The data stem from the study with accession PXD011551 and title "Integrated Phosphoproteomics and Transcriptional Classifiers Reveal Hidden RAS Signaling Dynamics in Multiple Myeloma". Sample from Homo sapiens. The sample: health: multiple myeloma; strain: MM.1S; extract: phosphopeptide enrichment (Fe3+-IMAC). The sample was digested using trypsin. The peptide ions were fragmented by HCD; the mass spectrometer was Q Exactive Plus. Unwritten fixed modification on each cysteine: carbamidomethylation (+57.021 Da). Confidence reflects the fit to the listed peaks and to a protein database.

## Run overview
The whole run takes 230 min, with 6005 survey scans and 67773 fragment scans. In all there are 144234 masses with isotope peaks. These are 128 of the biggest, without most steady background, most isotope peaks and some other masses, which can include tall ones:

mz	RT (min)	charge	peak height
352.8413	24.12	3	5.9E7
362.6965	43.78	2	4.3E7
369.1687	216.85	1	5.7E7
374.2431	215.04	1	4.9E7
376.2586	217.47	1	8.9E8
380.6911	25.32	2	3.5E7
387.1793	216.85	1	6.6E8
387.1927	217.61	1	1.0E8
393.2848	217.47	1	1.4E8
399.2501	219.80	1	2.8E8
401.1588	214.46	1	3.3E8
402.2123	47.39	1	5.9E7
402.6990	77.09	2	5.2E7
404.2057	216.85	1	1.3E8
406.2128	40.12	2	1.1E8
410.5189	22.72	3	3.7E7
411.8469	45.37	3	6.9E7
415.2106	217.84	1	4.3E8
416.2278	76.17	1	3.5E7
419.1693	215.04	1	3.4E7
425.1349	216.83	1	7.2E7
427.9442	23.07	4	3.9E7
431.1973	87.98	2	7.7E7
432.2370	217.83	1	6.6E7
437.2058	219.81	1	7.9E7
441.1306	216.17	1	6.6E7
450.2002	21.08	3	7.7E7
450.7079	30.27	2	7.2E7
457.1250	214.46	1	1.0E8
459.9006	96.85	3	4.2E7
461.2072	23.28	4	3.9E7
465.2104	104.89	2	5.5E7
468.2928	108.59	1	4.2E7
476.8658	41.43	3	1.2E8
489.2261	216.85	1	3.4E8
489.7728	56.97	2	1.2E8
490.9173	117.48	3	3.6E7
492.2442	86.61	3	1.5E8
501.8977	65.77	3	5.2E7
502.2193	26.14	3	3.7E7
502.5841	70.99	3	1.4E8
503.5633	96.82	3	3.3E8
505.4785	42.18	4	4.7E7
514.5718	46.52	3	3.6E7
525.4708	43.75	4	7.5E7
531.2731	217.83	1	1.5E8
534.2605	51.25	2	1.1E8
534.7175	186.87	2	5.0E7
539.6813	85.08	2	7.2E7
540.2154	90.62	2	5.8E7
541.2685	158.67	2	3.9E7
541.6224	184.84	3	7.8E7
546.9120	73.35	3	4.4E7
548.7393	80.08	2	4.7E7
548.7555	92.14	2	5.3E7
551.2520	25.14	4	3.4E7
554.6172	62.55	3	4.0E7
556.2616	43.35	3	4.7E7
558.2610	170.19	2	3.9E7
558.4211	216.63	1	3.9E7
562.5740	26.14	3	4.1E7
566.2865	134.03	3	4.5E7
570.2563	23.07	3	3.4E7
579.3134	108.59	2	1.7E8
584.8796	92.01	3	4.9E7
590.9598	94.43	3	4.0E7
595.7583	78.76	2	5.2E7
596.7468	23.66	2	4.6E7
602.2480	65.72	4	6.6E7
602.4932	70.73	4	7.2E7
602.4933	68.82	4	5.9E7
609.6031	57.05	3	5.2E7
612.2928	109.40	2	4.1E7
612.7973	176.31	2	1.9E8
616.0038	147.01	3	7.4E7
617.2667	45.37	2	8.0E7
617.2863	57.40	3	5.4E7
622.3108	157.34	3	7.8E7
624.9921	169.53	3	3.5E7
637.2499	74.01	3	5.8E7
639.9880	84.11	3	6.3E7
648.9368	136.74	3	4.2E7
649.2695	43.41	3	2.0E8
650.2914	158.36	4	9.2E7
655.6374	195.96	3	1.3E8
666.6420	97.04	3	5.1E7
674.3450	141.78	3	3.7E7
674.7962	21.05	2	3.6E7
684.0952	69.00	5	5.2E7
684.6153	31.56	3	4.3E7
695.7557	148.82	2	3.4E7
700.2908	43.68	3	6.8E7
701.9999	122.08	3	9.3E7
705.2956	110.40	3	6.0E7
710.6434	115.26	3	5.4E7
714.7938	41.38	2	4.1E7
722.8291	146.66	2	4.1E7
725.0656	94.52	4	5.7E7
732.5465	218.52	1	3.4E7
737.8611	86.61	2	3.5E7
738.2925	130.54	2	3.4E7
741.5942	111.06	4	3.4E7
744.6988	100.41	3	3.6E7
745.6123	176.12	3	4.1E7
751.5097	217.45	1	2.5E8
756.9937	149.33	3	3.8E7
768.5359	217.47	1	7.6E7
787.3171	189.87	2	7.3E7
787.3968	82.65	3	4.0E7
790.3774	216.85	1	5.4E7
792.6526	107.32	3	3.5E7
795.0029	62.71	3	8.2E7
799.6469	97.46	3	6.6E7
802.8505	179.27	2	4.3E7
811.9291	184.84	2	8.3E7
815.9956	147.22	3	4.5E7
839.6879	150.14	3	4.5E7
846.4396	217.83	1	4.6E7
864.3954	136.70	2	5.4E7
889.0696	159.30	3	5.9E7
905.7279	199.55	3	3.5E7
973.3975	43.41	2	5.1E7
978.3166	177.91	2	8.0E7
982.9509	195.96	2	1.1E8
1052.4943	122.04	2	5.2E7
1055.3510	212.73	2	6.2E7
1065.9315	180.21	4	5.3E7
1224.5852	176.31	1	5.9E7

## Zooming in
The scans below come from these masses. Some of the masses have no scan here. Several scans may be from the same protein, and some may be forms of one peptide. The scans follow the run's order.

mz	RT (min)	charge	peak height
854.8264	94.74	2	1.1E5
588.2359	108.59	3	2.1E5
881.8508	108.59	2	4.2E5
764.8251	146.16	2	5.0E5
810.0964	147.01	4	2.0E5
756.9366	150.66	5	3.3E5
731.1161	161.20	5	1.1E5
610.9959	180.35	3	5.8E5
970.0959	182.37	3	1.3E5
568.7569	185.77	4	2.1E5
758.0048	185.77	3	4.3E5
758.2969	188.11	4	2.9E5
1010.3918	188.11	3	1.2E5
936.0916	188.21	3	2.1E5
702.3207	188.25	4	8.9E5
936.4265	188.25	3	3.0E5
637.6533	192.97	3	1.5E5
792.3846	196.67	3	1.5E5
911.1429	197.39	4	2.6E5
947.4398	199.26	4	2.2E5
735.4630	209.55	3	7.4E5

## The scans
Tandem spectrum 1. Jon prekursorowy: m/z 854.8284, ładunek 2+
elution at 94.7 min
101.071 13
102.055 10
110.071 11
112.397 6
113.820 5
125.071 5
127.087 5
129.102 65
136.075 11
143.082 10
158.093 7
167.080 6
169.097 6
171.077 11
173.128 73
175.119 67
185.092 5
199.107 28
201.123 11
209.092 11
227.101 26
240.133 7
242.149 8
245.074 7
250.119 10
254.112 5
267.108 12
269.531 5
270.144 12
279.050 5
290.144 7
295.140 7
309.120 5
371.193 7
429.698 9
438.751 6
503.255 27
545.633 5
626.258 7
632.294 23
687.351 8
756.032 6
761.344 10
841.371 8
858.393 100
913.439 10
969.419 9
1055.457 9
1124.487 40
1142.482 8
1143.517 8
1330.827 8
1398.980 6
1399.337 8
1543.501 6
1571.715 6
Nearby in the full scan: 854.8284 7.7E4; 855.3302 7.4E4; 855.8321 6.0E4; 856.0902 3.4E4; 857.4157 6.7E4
Explained peaks: {"immonium Q": 101.071, "immonium E": 102.055, "y1-NH3": 158.093, "a2": 173.128, "y1": 175.119, "PE-CO internal": 199.107, "b2": 201.123, "PE-H2O internal": 209.092, "PE internal": 227.101, "b3-H3PO4": 270.144, "y2": 290.144, "b4-H3PO4": 371.193, "y7^2": 429.698, "y4": 503.255, "y5": 632.294, "y6": 761.344, "y7-NH3": 841.371, "y7": 858.393, "y8-NH3": 969.419}
Interpretation: TVS[+79.9663]TSS[+79.9663]QPEENVDR (about even) / TVS[+79.9663]TS[+79.9663]SQPEENVDR (less likely) / TVSTS[+79.9663]S[+79.9663]QPEENVDR (less likely) / TVST[+79.9663]SS[+79.9663]QPEENVDR (less likely)

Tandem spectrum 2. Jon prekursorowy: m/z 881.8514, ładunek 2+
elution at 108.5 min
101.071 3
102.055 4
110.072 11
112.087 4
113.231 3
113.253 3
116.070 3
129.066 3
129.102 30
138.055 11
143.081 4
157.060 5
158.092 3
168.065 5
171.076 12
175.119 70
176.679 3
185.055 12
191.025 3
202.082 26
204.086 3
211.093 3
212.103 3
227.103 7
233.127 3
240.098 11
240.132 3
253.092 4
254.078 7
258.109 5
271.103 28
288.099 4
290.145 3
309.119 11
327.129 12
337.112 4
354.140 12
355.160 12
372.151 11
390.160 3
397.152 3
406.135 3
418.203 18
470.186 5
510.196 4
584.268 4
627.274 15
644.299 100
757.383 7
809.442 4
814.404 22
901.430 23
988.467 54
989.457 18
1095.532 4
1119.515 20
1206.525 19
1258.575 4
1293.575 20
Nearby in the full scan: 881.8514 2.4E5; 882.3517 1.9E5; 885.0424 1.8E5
Explained peaks: {"immonium Q": 101.071, "immonium E": 102.055, "immonium R-NH3": 112.087, "y1-NH3": 158.092, "y1": 175.119, "b2-NH3": 185.055, "b2": 202.082, "PE internal": 227.103, "EQ-H2O internal": 240.098, "EQ internal": 258.109, "b3-H3PO4": 271.103, "y2": 290.145, "PEQ internal": 355.160, "b4-H3PO4": 372.151, "y3": 418.203, "PEQD internal": 470.186, "y5-NH3": 627.274, "y5": 644.299, "y6": 757.383, "y7": 814.404, "y8": 901.430, "y9": 988.467, "y10": 1119.515, "y12": 1293.575}
Interpretation: SNS[+79.9663]TSSMSSGLPEQDR (highly likely) / SNST[+79.9663]SSMSSGLPEQDR (less likely) / SNSTS[+79.9663]SMSSGLPEQDR (less likely)

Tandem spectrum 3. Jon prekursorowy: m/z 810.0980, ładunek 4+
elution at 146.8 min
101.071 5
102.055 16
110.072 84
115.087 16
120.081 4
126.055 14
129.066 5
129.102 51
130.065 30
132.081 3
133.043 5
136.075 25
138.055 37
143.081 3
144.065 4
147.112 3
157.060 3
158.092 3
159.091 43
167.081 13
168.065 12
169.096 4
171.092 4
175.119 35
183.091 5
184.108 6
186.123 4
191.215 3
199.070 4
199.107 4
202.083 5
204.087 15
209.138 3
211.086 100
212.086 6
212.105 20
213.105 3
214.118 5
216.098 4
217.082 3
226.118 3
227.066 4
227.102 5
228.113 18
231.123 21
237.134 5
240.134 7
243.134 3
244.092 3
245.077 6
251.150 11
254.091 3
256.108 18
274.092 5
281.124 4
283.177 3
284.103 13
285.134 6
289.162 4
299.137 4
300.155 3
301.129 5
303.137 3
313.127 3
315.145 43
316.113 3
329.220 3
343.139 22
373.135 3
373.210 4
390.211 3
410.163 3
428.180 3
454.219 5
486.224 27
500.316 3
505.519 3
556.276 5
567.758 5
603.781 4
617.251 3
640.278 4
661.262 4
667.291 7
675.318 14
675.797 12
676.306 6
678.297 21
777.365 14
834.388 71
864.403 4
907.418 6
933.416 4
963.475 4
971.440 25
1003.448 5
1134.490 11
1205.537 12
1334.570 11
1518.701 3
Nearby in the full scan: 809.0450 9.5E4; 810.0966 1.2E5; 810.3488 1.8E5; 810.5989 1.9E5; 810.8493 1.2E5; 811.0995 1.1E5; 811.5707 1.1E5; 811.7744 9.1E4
Explained peaks: {"immonium Q": 101.071, "immonium E": 102.055, "immonium H": 110.072, "immonium C(cam)": 133.043, "immonium Y": 136.075, "b2-H3PO4": 157.060, "y1-NH3": 158.092, "immonium W": 159.091, "y1": 175.119, "PNS-H2O internal": 281.124, "y2": 289.162, "PNS internal": 299.137, "DAI internal": 300.155, "EDA internal": 316.113, "b3-H3PO4": 343.139, "DQE internal": 373.135, "y3": 390.211, "y8^2": 486.224, "y9^2": 567.758, "y5-NH3": 661.262, "y5": 678.297, "y6": 777.365, "y7": 834.388, "y8": 971.440, "y17^2": 1003.448, "y9": 1134.490, "y10": 1205.537, "y11": 1334.570, "y13": 1518.701}
Interpretation: S[+79.9663]SWPNSEKHVDQEDAIEAYHGVCQTNR (about even) / SS[+79.9663]WPNSEKHVDQEDAIEAYHGVCQTNR (less likely) / SSWPNS[+79.9663]EKHVDQEDAIEAYHGVCQTNR (less likely)

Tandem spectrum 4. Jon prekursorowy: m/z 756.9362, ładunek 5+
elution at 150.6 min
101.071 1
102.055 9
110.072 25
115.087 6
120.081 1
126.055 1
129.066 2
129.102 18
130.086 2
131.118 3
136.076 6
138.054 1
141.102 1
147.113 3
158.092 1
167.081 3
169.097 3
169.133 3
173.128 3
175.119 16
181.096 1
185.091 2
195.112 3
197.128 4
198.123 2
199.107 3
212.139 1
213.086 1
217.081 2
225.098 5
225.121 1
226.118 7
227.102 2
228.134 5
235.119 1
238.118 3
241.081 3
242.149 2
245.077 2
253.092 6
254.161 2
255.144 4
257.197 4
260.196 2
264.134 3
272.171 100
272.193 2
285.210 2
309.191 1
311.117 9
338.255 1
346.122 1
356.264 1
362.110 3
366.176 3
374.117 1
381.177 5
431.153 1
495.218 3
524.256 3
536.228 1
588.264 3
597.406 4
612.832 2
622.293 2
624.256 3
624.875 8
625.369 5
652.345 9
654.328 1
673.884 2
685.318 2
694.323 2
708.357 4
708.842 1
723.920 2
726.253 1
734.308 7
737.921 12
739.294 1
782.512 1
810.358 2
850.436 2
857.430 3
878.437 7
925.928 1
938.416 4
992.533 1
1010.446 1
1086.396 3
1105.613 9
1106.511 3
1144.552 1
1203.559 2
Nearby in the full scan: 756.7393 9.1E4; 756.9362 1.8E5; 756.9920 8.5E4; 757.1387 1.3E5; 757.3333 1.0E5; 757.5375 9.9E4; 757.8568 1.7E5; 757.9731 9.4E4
Explained peaks: {"immonium Q": 101.071, "immonium E": 102.055, "immonium H": 110.072, "b2^2": 129.102, "immonium Y": 136.076, "y1-NH3": 158.092, "PV-CO internal": 169.133, "y1": 175.119, "PD-CO internal": 185.091, "PV internal": 197.128, "PE-CO internal": 199.107, "PD internal": 213.086, "ED-CO internal": 217.081, "HD-CO internal": 225.098, "PE internal": 227.102, "VQ internal": 228.134, "QI internal": 242.149, "ED internal": 245.077, "HD internal": 253.092, "y2-H2O": 254.161, "y2-NH3": 255.144, "b2": 257.197, "y2": 272.171, "b3-H2O": 338.255, "b3": 356.264, "IHD internal": 366.176, "EED internal": 374.117, "EIHD internal": 495.218, "y4": 524.256, "b5": 597.406, "b11^2": 624.875, "PVSRPD internal": 652.345, "b13^2": 737.921, "y8": 1010.446}
Interpretation: KKVQIPVSRPDPEPVS[+79.9663]DNEEDS[+79.9663]YDEEIHDPR at M+1 (less likely) / KKVQIPVSRPDPEPVS[+79.9663]DNEEDSY[+79.9663]DEEIHDPR at M+1 (less likely) / KKVQIPVSRPDPEPVSDNEEDS[+79.9663]Y[+79.9663]DEEIHDPR at M+1 (less likely)

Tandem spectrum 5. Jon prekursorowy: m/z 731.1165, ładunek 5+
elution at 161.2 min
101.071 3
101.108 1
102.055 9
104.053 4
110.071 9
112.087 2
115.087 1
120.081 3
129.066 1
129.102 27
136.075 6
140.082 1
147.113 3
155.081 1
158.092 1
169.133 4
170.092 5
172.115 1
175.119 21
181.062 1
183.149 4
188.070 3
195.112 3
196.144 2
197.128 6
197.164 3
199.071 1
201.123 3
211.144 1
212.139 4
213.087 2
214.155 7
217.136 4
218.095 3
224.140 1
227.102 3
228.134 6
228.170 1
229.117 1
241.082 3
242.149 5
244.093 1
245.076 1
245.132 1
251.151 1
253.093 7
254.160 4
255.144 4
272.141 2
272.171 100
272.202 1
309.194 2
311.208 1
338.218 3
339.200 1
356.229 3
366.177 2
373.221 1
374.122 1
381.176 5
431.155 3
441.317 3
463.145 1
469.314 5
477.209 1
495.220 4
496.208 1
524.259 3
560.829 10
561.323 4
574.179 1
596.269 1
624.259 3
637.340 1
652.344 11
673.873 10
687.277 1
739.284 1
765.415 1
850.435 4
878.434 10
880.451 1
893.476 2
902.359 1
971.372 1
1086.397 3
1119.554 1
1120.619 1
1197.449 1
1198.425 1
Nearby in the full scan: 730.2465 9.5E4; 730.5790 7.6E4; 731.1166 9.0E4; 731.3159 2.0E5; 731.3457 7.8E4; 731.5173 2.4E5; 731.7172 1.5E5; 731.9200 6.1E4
Explained peaks: {"immonium Q": 101.071, "a1": 101.108, "immonium E": 102.055, "immonium H": 110.071, "immonium R-NH3": 112.087, "immonium Y": 136.075, "y1-NH3": 158.092, "PV-CO internal": 169.133, "y1": 175.119, "PV internal": 197.128, "b2-NH3": 211.144, "PD internal": 213.087, "QI-CO internal": 214.155, "PE internal": 227.102, "VQ internal": 228.134, "b2": 228.170, "QI internal": 242.149, "NE internal": 244.093, "ED internal": 245.076, "IH internal": 251.151, "HD internal": 253.093, "y2-H2O": 254.160, "y2-NH3": 255.144, "y2": 272.171, "b3-H2O": 338.218, "b3-NH3": 339.200, "b3": 356.229, "IHD internal": 366.177, "EED internal": 374.122, "a4": 441.317, "b4": 469.314, "EIHD internal": 495.220, "y4": 524.259, "b10^2": 560.829, "y5": 637.340, "PVSRPD internal": 652.344, "b12^2": 673.873}
Interpretation: KVQIPVSRPDPEPVS[+79.9663]DNEEDSY[+79.9663]DEEIHDPR (less likely) / KVQIPVSRPDPEPVSDNEEDS[+79.9663]Y[+79.9663]DEEIHDPR (less likely) / KVQIPVSRPDPEPVS[+79.9663]DNEEDS[+79.9663]YDEEIHDPR (less likely)

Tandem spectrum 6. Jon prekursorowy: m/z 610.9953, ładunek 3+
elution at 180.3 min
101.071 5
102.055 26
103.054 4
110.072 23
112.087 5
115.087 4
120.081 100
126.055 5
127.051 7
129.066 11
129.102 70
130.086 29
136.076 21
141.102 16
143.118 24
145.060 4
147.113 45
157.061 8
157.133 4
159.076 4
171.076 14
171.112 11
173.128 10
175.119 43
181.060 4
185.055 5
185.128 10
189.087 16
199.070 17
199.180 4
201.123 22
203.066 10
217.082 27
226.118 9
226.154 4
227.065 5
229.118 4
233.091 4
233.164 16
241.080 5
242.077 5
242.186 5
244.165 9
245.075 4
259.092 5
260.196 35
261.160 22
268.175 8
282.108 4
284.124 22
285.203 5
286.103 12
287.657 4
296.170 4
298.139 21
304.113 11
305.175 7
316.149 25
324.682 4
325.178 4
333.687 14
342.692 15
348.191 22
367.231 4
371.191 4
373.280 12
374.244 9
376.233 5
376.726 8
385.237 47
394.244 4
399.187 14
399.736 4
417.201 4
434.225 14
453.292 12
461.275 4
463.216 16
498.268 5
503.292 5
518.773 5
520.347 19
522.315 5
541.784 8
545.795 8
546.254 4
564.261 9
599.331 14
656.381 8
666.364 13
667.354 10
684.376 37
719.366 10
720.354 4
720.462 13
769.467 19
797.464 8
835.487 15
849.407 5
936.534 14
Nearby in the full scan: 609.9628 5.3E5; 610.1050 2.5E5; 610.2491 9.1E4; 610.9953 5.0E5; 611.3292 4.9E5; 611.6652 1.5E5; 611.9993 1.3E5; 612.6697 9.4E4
Explained peaks: {"immonium R-NH3": 112.087, "immonium F": 120.081, "y1-H2O": 129.102, "y1-NH3": 130.086, "y1": 147.113, "y2-H2O": 242.186, "y2": 260.196, "b2-NH3": 268.175, "b2": 285.203, "TDS-H2O internal": 286.103, "DSL-H2O internal": 298.139, "TDS internal": 304.113, "DSL internal": 316.149, "b7-H3PO4^2": 342.692, "SLF internal": 348.191, "y3": 373.280, "LFI internal": 374.244, "b4-H3PO4": 453.292, "SLFI internal": 461.275, "DSLF internal": 463.216, "y4": 520.347, "b7-H3PO4": 684.376, "y6": 720.462, "b8-H3PO4": 797.464, "y7": 835.487, "y8": 936.534}
Interpretation: KRVS[+79.9663]SSGLTDSLFILK (less likely) / KRVSSS[+79.9663]GLTDSLFILK (less likely) / KRVSS[+79.9663]SGLTDSLFILK (less likely)

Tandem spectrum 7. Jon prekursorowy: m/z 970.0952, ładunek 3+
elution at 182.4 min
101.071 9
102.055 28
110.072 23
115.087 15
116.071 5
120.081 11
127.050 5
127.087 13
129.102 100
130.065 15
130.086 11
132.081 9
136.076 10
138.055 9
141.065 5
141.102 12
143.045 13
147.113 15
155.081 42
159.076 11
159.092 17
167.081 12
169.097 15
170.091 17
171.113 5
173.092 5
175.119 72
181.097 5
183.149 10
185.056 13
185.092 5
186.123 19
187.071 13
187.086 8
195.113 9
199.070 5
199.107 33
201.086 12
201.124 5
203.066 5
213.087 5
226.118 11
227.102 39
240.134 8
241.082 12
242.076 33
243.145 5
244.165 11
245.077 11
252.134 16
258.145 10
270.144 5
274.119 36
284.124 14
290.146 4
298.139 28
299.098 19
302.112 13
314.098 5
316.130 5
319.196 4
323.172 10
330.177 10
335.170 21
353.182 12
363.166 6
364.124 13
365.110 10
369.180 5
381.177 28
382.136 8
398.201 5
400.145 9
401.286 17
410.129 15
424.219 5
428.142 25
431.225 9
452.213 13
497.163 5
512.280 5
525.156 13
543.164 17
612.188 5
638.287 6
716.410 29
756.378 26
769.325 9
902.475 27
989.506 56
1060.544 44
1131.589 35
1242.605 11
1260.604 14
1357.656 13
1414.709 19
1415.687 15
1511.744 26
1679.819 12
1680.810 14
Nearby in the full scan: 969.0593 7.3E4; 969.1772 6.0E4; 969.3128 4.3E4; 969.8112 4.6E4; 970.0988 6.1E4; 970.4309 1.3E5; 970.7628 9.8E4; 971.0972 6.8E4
Explained peaks: {"immonium E": 102.055, "b2-H3PO4": 127.050, "immonium W": 159.092, "y1": 175.119, "APG internal": 226.118, "b3-H3PO4": 242.076, "GGK internal": 243.145, "PGP internal": 252.134, "TPA internal": 270.144, "GPE internal": 284.124, "PEA internal": 298.139, "b4-H3PO4": 299.098, "PAPG internal": 323.172, "SGGK internal": 330.177, "PGPE internal": 381.177, "y3": 401.286, "b5-H3PO4": 428.142, "PGPEA internal": 452.213, "b6-H3PO4": 543.164, "y5": 716.410, "y14^2": 756.378, "y7": 902.475, "y8": 989.506, "y9": 1060.544, "y10": 1131.589, "y11-H2O": 1242.605, "y11": 1260.604, "y12": 1357.656, "y13": 1414.709, "y14": 1511.744, "y16": 1679.819, "y16 13C": 1680.810}
Interpretation: GS[+79.9663]DGEDSASGGKTPAPGPEAASGEWELLR (about even) / GSDGEDSASGGKT[+79.9663]PAPGPEAASGEWELLR (less likely) / GSDGEDSAS[+79.9663]GGKTPAPGPEAASGEWELLR (less likely) / GSDGEDS[+79.9663]ASGGKTPAPGPEAASGEWELLR (less likely)

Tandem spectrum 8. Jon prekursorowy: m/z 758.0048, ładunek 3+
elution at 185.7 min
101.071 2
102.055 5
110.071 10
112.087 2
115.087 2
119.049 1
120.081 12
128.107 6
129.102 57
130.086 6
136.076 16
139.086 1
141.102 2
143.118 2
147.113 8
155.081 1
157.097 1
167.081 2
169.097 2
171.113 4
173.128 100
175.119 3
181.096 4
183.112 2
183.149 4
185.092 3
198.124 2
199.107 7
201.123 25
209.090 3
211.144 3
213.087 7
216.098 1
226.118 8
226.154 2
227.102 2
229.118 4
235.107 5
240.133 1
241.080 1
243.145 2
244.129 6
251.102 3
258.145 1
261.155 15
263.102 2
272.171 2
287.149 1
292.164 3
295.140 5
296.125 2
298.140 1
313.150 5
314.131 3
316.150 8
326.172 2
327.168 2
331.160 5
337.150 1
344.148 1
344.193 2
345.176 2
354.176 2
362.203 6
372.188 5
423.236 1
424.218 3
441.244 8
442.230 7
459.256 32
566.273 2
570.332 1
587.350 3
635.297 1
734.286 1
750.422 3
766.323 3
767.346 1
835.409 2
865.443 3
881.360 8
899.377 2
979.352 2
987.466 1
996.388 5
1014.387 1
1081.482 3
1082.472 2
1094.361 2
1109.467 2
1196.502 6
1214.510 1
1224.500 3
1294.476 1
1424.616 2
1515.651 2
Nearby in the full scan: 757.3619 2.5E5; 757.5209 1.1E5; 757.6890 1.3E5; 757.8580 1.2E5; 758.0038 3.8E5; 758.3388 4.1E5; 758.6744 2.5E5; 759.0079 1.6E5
Explained peaks: {"immonium R-NH3": 112.087, "immonium F": 120.081, "y1-H2O": 129.102, "y1-NH3": 130.086, "immonium Y": 136.076, "y1": 147.113, "PT-CO internal": 171.113, "a2": 173.128, "PT-H2O internal": 181.096, "b2-H2O": 183.112, "PT internal": 199.107, "b2": 201.123, "TN internal": 216.098, "KP internal": 226.154, "LD internal": 229.118, "DF-CO internal": 235.107, "y2-H2O": 243.145, "y2-NH3": 244.129, "y2": 261.155, "DF internal": 263.102, "YK internal": 292.164, "PTN-H2O internal": 295.140, "b3-H2O": 298.140, "PTN internal": 313.150, "b3": 316.150, "DDI internal": 344.148, "y3-H2O": 344.193, "y3-NH3": 345.176, "y3": 362.203, "y7-H2O^2": 424.218, "y4-H2O": 441.244, "y4-NH3": 442.230, "y4": 459.256, "DFFR internal": 566.273, "y5": 587.350, "b7-H3PO4": 835.409, "y7": 865.443, "b9-H3PO4": 1081.482, "b10-H3PO4": 1196.502, "b10": 1294.476, "b12-H3PO4": 1424.616}
Interpretation: SLDFFRS[+79.9663]MDDIDYKPTNK (almost certain)

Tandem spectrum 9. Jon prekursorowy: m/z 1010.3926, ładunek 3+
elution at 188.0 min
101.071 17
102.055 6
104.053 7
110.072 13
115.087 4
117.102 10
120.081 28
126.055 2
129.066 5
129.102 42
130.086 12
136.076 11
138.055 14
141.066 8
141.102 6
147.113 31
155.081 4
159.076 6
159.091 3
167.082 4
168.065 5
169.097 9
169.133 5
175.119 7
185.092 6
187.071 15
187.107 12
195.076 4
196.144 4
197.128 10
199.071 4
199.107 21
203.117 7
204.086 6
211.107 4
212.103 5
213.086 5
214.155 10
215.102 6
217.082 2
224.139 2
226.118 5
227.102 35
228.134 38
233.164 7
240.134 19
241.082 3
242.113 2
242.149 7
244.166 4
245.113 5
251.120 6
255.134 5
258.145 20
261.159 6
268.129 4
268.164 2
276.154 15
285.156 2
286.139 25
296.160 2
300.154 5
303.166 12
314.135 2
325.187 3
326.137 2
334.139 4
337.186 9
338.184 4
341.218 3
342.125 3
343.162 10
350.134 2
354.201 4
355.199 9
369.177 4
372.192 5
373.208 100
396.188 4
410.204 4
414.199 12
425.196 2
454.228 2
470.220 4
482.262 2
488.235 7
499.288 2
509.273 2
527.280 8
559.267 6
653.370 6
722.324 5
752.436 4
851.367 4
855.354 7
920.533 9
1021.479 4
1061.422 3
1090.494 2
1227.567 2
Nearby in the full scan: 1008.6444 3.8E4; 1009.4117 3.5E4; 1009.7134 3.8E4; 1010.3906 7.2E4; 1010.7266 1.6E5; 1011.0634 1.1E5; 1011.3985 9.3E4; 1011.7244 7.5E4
Explained peaks: {"immonium Q": 101.071, "immonium E": 102.055, "immonium M": 104.053, "immonium H": 110.072, "immonium F": 120.081, "y1-H2O": 129.102, "y1-NH3": 130.086, "immonium Y": 136.076, "y1": 147.113, "a2": 159.076, "DP-CO internal": 185.092, "b2": 187.071, "y3^2": 187.107, "PE-CO internal": 199.107, "DP internal": 213.086, "QL-CO internal": 214.155, "DV internal": 215.102, "PE internal": 227.102, "VQ internal": 228.134, "LF-CO internal": 233.164, "QL internal": 242.149, "a3": 258.145, "LF internal": 261.159, "b3-H2O": 268.129, "y2": 276.154, "b3": 286.139, "GLE internal": 300.154, "VQL internal": 341.218, "DVQ internal": 343.162, "YAD internal": 350.134, "y3-H2O": 355.199, "y3": 373.208, "b4-H2O": 396.188, "b4": 414.199, "y4-H2O": 470.220, "y4": 488.235, "a5": 499.288, "b5-H2O": 509.273, "b5": 527.280, "y5": 559.267, "y6": 722.324, "y7": 851.367, "y9": 1021.479, "y10-H3PO4": 1090.494, "y11-H3PO4": 1227.567}
Interpretation: ADVQLFMDDDSYS[+79.9663]HHS[+79.9663]GLEYADPEK (about even) / ADVQLFMDDDS[+79.9663]YSHHS[+79.9663]GLEYADPEK (less likely) / ADVQLFMDDDSY[+79.9663]SHHS[+79.9663]GLEYADPEK (less likely) / ADVQLFMDDDS[+79.9663]YS[+79.9663]HHSGLEYADPEK (less likely)

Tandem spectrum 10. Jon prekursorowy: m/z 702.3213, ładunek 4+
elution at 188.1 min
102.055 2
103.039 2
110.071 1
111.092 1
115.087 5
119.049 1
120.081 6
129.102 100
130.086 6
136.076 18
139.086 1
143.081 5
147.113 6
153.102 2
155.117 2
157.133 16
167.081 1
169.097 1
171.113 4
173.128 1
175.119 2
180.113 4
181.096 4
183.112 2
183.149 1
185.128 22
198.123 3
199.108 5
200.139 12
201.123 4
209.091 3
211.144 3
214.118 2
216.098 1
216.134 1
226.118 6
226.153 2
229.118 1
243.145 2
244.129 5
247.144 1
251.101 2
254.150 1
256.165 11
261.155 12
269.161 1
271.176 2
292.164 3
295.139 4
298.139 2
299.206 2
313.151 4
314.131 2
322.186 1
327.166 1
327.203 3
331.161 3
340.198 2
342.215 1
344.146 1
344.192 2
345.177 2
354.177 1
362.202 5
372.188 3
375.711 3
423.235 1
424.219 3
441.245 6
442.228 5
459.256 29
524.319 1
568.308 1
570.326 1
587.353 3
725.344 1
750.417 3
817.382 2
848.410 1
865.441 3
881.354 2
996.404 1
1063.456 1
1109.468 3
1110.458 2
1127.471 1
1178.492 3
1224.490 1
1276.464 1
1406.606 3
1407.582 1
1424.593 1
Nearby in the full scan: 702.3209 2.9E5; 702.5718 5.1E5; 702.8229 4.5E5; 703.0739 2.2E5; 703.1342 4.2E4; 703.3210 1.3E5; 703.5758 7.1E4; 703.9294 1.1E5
Relative to scan 8, the neutral mass is about 534.26 Da heavier. The peaks in common include scan 8's y1, y2, y3, y4, y5 and y7.
Explained peaks: {"AA-CO internal": 115.087, "immonium F": 120.081, "y1-H2O": 129.102, "y1-NH3": 130.086, "immonium Y": 136.076, "AA internal": 143.081, "y1": 147.113, "a2": 157.133, "PT-CO internal": 171.113, "PT-H2O internal": 181.096, "b2": 185.128, "PT internal": 199.108, "AK internal": 200.139, "LD-CO internal": 201.123, "AAA internal": 214.118, "TN internal": 216.098, "KP internal": 226.153, "LD internal": 229.118, "y2-H2O": 243.145, "y2-NH3": 244.129, "b3": 256.165, "y2": 261.155, "AAK internal": 271.176, "YK internal": 292.164, "PTN-H2O internal": 295.139, "a4": 299.206, "PTN internal": 313.151, "b4": 327.203, "AAAK internal": 342.215, "DDI internal": 344.146, "y3-H2O": 344.192, "y3-NH3": 345.177, "y3": 362.202, "y6^2": 375.711, "y7-H2O^2": 424.219, "y4-H2O": 441.245, "y4-NH3": 442.228, "y4": 459.256, "b6-H3PO4": 524.319, "y5-NH3": 570.326, "y5": 587.353, "y6": 750.417, "y7-NH3": 848.410, "y7": 865.441, "b18^2": 1110.458}
Interpretation: LAAAKS[+79.9663]LDFFRS[+79.9663]MDDIDYKPTNK (almost certain)

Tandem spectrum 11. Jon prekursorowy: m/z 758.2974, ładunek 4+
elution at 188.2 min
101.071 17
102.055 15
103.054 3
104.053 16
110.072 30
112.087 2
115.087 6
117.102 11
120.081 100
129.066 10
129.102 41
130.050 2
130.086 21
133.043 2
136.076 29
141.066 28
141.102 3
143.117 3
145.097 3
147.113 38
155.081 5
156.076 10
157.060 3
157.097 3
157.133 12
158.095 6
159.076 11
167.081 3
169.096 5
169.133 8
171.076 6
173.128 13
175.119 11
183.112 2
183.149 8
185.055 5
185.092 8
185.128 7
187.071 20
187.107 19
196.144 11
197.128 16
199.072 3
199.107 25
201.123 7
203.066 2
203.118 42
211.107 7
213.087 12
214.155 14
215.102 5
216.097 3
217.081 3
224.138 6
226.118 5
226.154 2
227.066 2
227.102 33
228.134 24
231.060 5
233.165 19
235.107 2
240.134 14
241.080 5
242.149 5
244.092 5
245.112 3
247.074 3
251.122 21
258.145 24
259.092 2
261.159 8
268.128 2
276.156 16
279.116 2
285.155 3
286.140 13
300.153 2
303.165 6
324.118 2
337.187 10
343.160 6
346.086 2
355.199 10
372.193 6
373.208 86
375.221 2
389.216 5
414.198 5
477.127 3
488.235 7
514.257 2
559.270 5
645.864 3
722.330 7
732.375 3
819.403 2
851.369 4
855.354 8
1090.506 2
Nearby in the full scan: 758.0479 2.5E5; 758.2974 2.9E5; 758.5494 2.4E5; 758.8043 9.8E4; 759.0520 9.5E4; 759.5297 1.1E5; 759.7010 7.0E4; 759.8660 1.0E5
Explained peaks: {"immonium Q": 101.071, "immonium E": 102.055, "immonium M": 104.053, "immonium H": 110.072, "immonium F": 120.081, "y1-H2O": 129.102, "y1-NH3": 130.086, "immonium Y": 136.076, "y1": 147.113, "a2": 159.076, "DP-CO internal": 185.092, "b2": 187.071, "y3^2": 187.107, "PE-CO internal": 199.107, "DD-CO internal": 203.066, "DP internal": 213.087, "QL-CO internal": 214.155, "DV internal": 215.102, "PE internal": 227.102, "VQ internal": 228.134, "DD internal": 231.060, "LF-CO internal": 233.165, "YA internal": 235.107, "QL internal": 242.149, "MD internal": 247.074, "FM-CO internal": 251.122, "a3": 258.145, "LF internal": 261.159, "b3-H2O": 268.128, "y2": 276.156, "FM internal": 279.116, "b3": 286.140, "GLE internal": 300.153, "DVQ internal": 343.160, "DDD internal": 346.086, "y3-H2O": 355.199, "y3": 373.208, "QLF internal": 389.216, "b4": 414.198, "MDDD internal": 477.127, "y4": 488.235, "y5": 559.270, "y6": 722.330, "y7": 851.369, "y10-H3PO4": 1090.506}
Interpretation: ADVQLFMDDDS[+79.9663]YSHHS[+79.9663]GLEYADPEK at M+1 (less likely) / ADVQLFMDDDSYS[+79.9663]HHS[+79.9663]GLEYADPEK at M+1 (less likely) / ADVQLFMDDDSY[+79.9663]SHHS[+79.9663]GLEYADPEK at M+1 (less likely) / ADVQLFMDDDS[+79.9663]YS[+79.9663]HHSGLEYADPEK at M+1 (less likely)

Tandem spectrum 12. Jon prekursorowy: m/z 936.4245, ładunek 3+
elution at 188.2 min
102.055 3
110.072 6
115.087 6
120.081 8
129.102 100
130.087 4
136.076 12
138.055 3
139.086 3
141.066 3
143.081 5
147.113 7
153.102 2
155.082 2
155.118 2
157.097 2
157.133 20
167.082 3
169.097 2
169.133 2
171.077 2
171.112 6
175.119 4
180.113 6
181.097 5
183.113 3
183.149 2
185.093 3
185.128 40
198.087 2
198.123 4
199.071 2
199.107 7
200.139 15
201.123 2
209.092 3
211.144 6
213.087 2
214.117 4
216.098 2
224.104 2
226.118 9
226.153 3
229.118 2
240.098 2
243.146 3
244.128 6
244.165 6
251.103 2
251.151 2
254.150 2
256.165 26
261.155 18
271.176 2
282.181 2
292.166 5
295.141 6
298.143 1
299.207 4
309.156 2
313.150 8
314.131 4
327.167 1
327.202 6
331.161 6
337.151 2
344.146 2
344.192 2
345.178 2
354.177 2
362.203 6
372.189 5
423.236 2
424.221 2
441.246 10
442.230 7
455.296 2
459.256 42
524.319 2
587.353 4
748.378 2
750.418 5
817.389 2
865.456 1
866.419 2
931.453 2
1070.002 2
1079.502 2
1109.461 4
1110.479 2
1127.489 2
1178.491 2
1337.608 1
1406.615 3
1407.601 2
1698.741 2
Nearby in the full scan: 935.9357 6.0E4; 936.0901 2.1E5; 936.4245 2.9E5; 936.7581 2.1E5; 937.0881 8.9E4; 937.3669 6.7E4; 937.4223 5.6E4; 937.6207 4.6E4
Explained peaks: {"AA-CO internal": 115.087, "immonium F": 120.081, "y1-H2O": 129.102, "y1-NH3": 130.087, "immonium Y": 136.076, "AA internal": 143.081, "y1": 147.113, "a2": 157.133, "PT-CO internal": 171.112, "PT-H2O internal": 181.097, "b2": 185.128, "TN-H2O internal": 198.087, "PT internal": 199.107, "AK internal": 200.139, "LD-CO internal": 201.123, "AAA internal": 214.117, "TN internal": 216.098, "KP internal": 226.153, "LD internal": 229.118, "y2-H2O": 243.146, "y2-NH3": 244.128, "b3": 256.165, "y2": 261.155, "AAK internal": 271.176, "YK internal": 292.166, "FF internal": 295.141, "a4": 299.207, "PTN internal": 313.150, "b4": 327.202, "DDI internal": 344.146, "y3-H2O": 344.192, "y3-NH3": 345.178, "y3": 362.203, "y7-H2O^2": 424.221, "y4-H2O": 441.246, "y4-NH3": 442.230, "b5": 455.296, "y4": 459.256, "b6-H3PO4": 524.319, "y5": 587.353, "y6": 750.418, "y18-H3PO4^2": 1127.489}
Interpretation: LAAAKS[+79.9663]LDFFRS[+79.9663]MDDIDYKPTNK at M+1 (highly likely)

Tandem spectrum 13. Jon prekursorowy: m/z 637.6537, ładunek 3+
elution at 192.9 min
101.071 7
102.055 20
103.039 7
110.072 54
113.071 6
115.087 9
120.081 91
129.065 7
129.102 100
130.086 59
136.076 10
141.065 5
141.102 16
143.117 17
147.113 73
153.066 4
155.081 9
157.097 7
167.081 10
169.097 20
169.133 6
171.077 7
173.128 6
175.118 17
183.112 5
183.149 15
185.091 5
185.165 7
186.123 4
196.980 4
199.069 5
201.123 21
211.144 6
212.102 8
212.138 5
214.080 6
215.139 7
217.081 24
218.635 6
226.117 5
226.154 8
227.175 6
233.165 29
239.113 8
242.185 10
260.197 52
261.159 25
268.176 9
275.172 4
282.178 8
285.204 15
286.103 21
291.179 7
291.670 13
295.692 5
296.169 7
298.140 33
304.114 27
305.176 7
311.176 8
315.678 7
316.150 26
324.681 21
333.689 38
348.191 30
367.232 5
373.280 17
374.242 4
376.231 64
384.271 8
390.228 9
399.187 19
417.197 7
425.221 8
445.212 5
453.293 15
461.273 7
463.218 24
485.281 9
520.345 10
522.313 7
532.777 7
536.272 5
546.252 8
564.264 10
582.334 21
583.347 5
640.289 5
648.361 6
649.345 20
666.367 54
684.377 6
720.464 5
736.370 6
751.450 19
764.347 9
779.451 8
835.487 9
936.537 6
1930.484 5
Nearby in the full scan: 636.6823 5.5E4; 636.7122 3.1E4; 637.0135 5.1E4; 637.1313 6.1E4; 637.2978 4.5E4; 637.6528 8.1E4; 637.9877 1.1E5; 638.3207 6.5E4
Explained peaks: {"immonium F": 120.081, "y1-H2O": 129.102, "y1-NH3": 130.086, "y1": 147.113, "y2-H2O": 242.185, "y2": 260.197, "b2-NH3": 268.176, "b2": 285.204, "TDS-H2O internal": 286.103, "DSL-H2O internal": 298.140, "TDS internal": 304.114, "DSL internal": 316.150, "SLF internal": 348.191, "y3": 373.280, "LFI internal": 374.242, "b3": 384.271, "LTDS internal": 417.197, "b4-H3PO4": 453.293, "SLFI internal": 461.273, "DSLF internal": 463.218, "y4": 520.345, "y6": 720.464, "y13^2": 764.347, "y7": 835.487, "y8": 936.537}
Interpretation: KRVS[+79.9663]SS[+79.9663]GLTDSLFILK (less likely) / KRVS[+79.9663]S[+79.9663]SGLTDSLFILK (less likely) / KRVS[+79.9663]SSGLT[+79.9663]DSLFILK (less likely) / KRVSS[+79.9663]S[+79.9663]GLTDSLFILK (less likely)

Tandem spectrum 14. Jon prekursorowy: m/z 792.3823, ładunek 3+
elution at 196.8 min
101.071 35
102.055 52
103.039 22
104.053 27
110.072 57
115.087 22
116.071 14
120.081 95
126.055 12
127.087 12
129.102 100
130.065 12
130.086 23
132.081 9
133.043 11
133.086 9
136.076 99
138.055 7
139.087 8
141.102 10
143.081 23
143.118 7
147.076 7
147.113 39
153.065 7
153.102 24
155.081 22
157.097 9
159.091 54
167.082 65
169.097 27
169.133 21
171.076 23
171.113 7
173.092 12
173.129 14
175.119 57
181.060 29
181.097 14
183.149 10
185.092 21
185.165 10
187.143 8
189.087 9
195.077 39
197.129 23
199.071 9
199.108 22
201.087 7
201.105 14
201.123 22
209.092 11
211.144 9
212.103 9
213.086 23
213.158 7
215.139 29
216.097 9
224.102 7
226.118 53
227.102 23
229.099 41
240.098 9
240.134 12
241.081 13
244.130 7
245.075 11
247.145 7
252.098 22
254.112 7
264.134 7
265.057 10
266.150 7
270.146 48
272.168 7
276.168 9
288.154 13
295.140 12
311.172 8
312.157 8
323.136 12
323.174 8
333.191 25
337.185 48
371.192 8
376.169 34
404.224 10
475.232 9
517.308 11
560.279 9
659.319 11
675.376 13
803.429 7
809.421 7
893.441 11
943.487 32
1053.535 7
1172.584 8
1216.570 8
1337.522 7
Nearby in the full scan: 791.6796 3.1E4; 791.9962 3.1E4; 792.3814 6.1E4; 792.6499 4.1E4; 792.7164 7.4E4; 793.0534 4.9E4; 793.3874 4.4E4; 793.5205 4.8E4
Explained peaks: {"immonium Q": 101.071, "immonium E": 102.055, "immonium M": 104.053, "immonium F": 120.081, "b2-H2O": 171.076, "y1": 175.119, "b2": 189.087, "b3-H2O": 270.146, "y2": 276.168, "b3": 288.154, "y3": 404.224, "y4": 517.308, "y6": 675.376, "y7": 803.429, "y9-H3PO4": 943.487, "y11-H3PO4": 1172.584}
Interpretation: STVLTPMFVETQAS[+79.9663]QGTLQTR (more likely than not)

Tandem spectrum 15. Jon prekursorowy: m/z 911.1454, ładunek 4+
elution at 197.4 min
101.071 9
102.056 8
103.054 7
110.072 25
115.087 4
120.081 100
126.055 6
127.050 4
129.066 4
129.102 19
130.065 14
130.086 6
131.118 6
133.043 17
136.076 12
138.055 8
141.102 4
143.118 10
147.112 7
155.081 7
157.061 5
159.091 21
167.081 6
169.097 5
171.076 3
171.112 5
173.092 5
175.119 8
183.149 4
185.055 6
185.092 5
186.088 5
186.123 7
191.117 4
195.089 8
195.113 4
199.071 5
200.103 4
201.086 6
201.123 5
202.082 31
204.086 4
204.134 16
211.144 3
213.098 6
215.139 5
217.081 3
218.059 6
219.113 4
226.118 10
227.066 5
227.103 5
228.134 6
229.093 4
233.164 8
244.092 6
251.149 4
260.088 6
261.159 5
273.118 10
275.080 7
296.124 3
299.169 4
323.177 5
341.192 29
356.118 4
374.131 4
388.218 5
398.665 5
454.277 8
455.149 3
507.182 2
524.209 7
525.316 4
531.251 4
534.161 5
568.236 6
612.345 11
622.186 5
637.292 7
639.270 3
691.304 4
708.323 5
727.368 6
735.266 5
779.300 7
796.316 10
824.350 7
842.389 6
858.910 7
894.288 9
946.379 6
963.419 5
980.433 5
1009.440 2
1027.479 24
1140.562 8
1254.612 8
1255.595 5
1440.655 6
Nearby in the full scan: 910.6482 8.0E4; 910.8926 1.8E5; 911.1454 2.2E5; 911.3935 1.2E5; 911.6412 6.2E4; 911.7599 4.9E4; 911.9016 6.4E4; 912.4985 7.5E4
Explained peaks: {"immonium Q": 101.071, "immonium E": 102.056, "immonium H": 110.072, "immonium F": 120.081, "y1-H2O": 129.102, "y1-NH3": 130.086, "immonium C(cam)": 133.043, "AP-CO internal": 141.102, "LG-CO internal": 143.118, "y1": 147.112, "immonium W": 159.091, "AP internal": 169.097, "LG internal": 171.112, "AE-CO internal": 173.092, "b2-NH3": 185.055, "NA internal": 186.088, "y2-H2O": 186.123, "AF-CO internal": 191.117, "HG internal": 195.089, "QA internal": 200.103, "AE internal": 201.086, "b2": 202.082, "y2": 204.134, "CG internal": 218.059, "AF internal": 219.113, "NL internal": 228.134, "NN internal": 229.093, "FL-CO internal": 233.164, "EN internal": 244.092, "LH internal": 251.149, "SGD internal": 260.088, "FL internal": 261.159, "b3": 273.118, "CGG internal": 275.080, "NLA internal": 299.169, "y3": 341.192, "y4": 454.277, "y5": 525.316, "b6-H3PO4": 568.236, "y6": 612.345, "PS[+79.9663]ENN internal": 622.186, "y7": 727.368, "PS[+79.9663]ENNL internal": 735.266, "b8-H3PO4": 796.316, "y8": 842.389, "b8": 894.288, "b10-H3PO4": 980.433, "y10": 1027.479, "y11": 1140.562, "y12": 1254.612}
Interpretation: SNAPS[+79.9663]ENNLAFLCGGSGDQAEWNLGQDDSALHGK at M+2 (highly likely)

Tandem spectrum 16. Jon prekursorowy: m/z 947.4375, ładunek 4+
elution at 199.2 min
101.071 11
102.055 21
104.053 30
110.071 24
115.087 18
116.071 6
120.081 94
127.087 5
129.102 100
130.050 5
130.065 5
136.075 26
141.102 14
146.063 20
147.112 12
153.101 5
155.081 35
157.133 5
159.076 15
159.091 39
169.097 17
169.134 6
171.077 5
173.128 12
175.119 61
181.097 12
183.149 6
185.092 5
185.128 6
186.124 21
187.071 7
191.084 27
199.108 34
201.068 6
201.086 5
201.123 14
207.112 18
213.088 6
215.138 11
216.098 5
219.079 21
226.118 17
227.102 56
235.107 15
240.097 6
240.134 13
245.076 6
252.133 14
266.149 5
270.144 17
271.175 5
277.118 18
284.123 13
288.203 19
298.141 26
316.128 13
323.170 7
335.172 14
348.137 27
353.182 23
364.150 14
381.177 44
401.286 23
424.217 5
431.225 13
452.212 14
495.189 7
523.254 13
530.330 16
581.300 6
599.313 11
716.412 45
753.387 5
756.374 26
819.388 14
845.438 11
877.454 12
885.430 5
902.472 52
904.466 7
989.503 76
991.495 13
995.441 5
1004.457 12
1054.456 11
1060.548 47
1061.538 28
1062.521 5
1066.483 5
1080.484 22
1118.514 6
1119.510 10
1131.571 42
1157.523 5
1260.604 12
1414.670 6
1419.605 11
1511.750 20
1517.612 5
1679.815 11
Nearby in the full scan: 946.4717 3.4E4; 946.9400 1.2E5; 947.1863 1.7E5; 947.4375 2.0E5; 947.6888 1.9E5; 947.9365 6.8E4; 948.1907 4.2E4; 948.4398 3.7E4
Explained peaks: {"immonium E": 102.055, "immonium M": 104.053, "immonium F": 120.081, "PG-CO internal": 127.087, "PA-CO internal": 141.102, "PG internal": 155.081, "SA internal": 159.076, "immonium W": 159.091, "PA internal": 169.097, "y1": 175.119, "TP-H2O internal": 181.097, "GK internal": 186.124, "GE internal": 187.071, "a2": 191.084, "TP internal": 199.108, "b2-H2O": 201.068, "EA internal": 201.086, "SF-CO internal": 207.112, "ASG internal": 216.098, "b2": 219.079, "APG internal": 226.118, "PE internal": 227.102, "SF internal": 235.107, "ED internal": 245.076, "PGP internal": 252.133, "PAP internal": 266.149, "TPA internal": 270.144, "y2-NH3": 271.175, "FE internal": 277.118, "GPE internal": 284.123, "y2": 288.203, "PEA internal": 298.141, "EW internal": 316.128, "PAPG internal": 323.170, "b3-H2O": 348.137, "SFE internal": 364.150, "PGPE internal": 381.177, "y3": 401.286, "PGPEA internal": 452.212, "b4": 495.189, "PGPEAA internal": 523.254, "y4": 530.330, "y5": 716.412, "y14^2": 756.374, "y6": 845.438, "b7": 877.454, "y7-NH3": 885.430, "y7": 902.472, "y8": 989.503, "b20-H3PO4^2": 1004.457, "y9": 1060.548, "b10-H3PO4": 1118.514, "b10-H3PO4 13C": 1119.510, "y10": 1131.571, "y11": 1260.604, "y13": 1414.670, "b13-H3PO4": 1419.605, "y14": 1511.750, "b13": 1517.612, "y16": 1679.815}
Interpretation: MSFEILRGS[+79.9663]DGEDSASGGKTPAPGPEAASGEWELLR at M+2 (about even) / MSFEILRGSDGEDS[+79.9663]ASGGKTPAPGPEAASGEWELLR at M+2 (less likely) / MSFEILRGSDGEDSASGGKT[+79.9663]PAPGPEAASGEWELLR at M+2 (less likely) / MSFEILRGSDGEDSAS[+79.9663]GGKTPAPGPEAASGEWELLR at M+2 (less likely)

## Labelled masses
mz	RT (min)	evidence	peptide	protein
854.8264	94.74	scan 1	TVS[+79.9663]TSS[+79.9663]QPEENVDR (site uncertain)	ABL2
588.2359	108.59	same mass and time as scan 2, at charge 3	SNS[+79.9663]TSSMSSGLPEQDR (site uncertain)	ABL2
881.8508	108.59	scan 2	SNS[+79.9663]TSSMSSGLPEQDR (site uncertain)	ABL2
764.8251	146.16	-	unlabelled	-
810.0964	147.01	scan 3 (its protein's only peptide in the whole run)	S[+79.9663]SWPNSEKHVDQEDAIEAYHGVCQTNR (site uncertain)	MYO5B (rests on one peptide)
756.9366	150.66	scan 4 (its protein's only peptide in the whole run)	KKVQIPVSRPDPEPVS[+79.9663]DNEEDS[+79.9663]YDEEIHDPR at M+1 (site uncertain)	TJP1 (rests on one peptide)
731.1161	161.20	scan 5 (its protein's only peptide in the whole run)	KVQIPVSRPDPEPVS[+79.9663]DNEEDSY[+79.9663]DEEIHDPR (site uncertain)	TJP1 (rests on one peptide)
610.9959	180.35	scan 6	KRVS[+79.9663]SSGLTDSLFILK (site uncertain)	DENND1B
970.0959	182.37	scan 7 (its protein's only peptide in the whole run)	GS[+79.9663]DGEDSASGGKTPAPGPEAASGEWELLR (site uncertain)	ESPL1 (rests on one peptide)
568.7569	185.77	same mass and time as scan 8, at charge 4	SLDFFRS[+79.9663]MDDIDYKPTNK	DENND1B
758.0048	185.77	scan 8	SLDFFRS[+79.9663]MDDIDYKPTNK	DENND1B
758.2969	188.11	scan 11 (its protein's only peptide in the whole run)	ADVQLFMDDDS[+79.9663]YSHHS[+79.9663]GLEYADPEK at M+1 (only a guess)	CAV2, if the peptide is right (rests on one peptide)
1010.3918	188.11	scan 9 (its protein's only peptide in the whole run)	ADVQLFMDDDSYS[+79.9663]HHS[+79.9663]GLEYADPEK (site uncertain)	CAV2 (rests on one peptide)
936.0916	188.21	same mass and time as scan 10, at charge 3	LAAAKS[+79.9663]LDFFRS[+79.9663]MDDIDYKPTNK	DENND1B
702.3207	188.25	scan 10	LAAAKS[+79.9663]LDFFRS[+79.9663]MDDIDYKPTNK	DENND1B
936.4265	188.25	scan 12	LAAAKS[+79.9663]LDFFRS[+79.9663]MDDIDYKPTNK at M+1	DENND1B
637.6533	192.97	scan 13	KRVS[+79.9663]SS[+79.9663]GLTDSLFILK (only a guess)	DENND1B, if the peptide is right
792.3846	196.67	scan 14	STVLTPMFVETQAS[+79.9663]QGTLQTR (uncertain)	PRKDC, if the peptide is right
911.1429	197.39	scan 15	SNAPS[+79.9663]ENNLAFLCGGSGDQAEWNLGQDDSALHGK at M+2	DENND1B
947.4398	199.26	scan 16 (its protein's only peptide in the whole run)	MSFEILRGS[+79.9663]DGEDSASGGKTPAPGPEAASGEWELLR at M+2 (site uncertain)	ESPL1 (rests on one peptide)
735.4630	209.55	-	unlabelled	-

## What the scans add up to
- Scans 1 and 2: 2 peptides of Tyrosine-protein kinase ABL2 (ABL2, P42684). These scans cover residues 781-796 and 815-828 of its 1182 residues.
- Scans 4 and 5: 2 peptides of Tight junction protein 1 (TJP1, Q07157). These scans cover residues 110-140 of its 1748 residues.
- Scans 6, 8, 10, 12 and 15: 4 peptides of DENN domain-containing protein 1B (DENND1B, Q6P3S1). These scans cover residues 585-641 and 649-664 of its 775 residues. Scan 13 may belong here too.
- Scans 7 and 16: 2 peptides of Separin (ESPL1, Q14674). These scans cover residues 1500-1535 of its 2120 residues.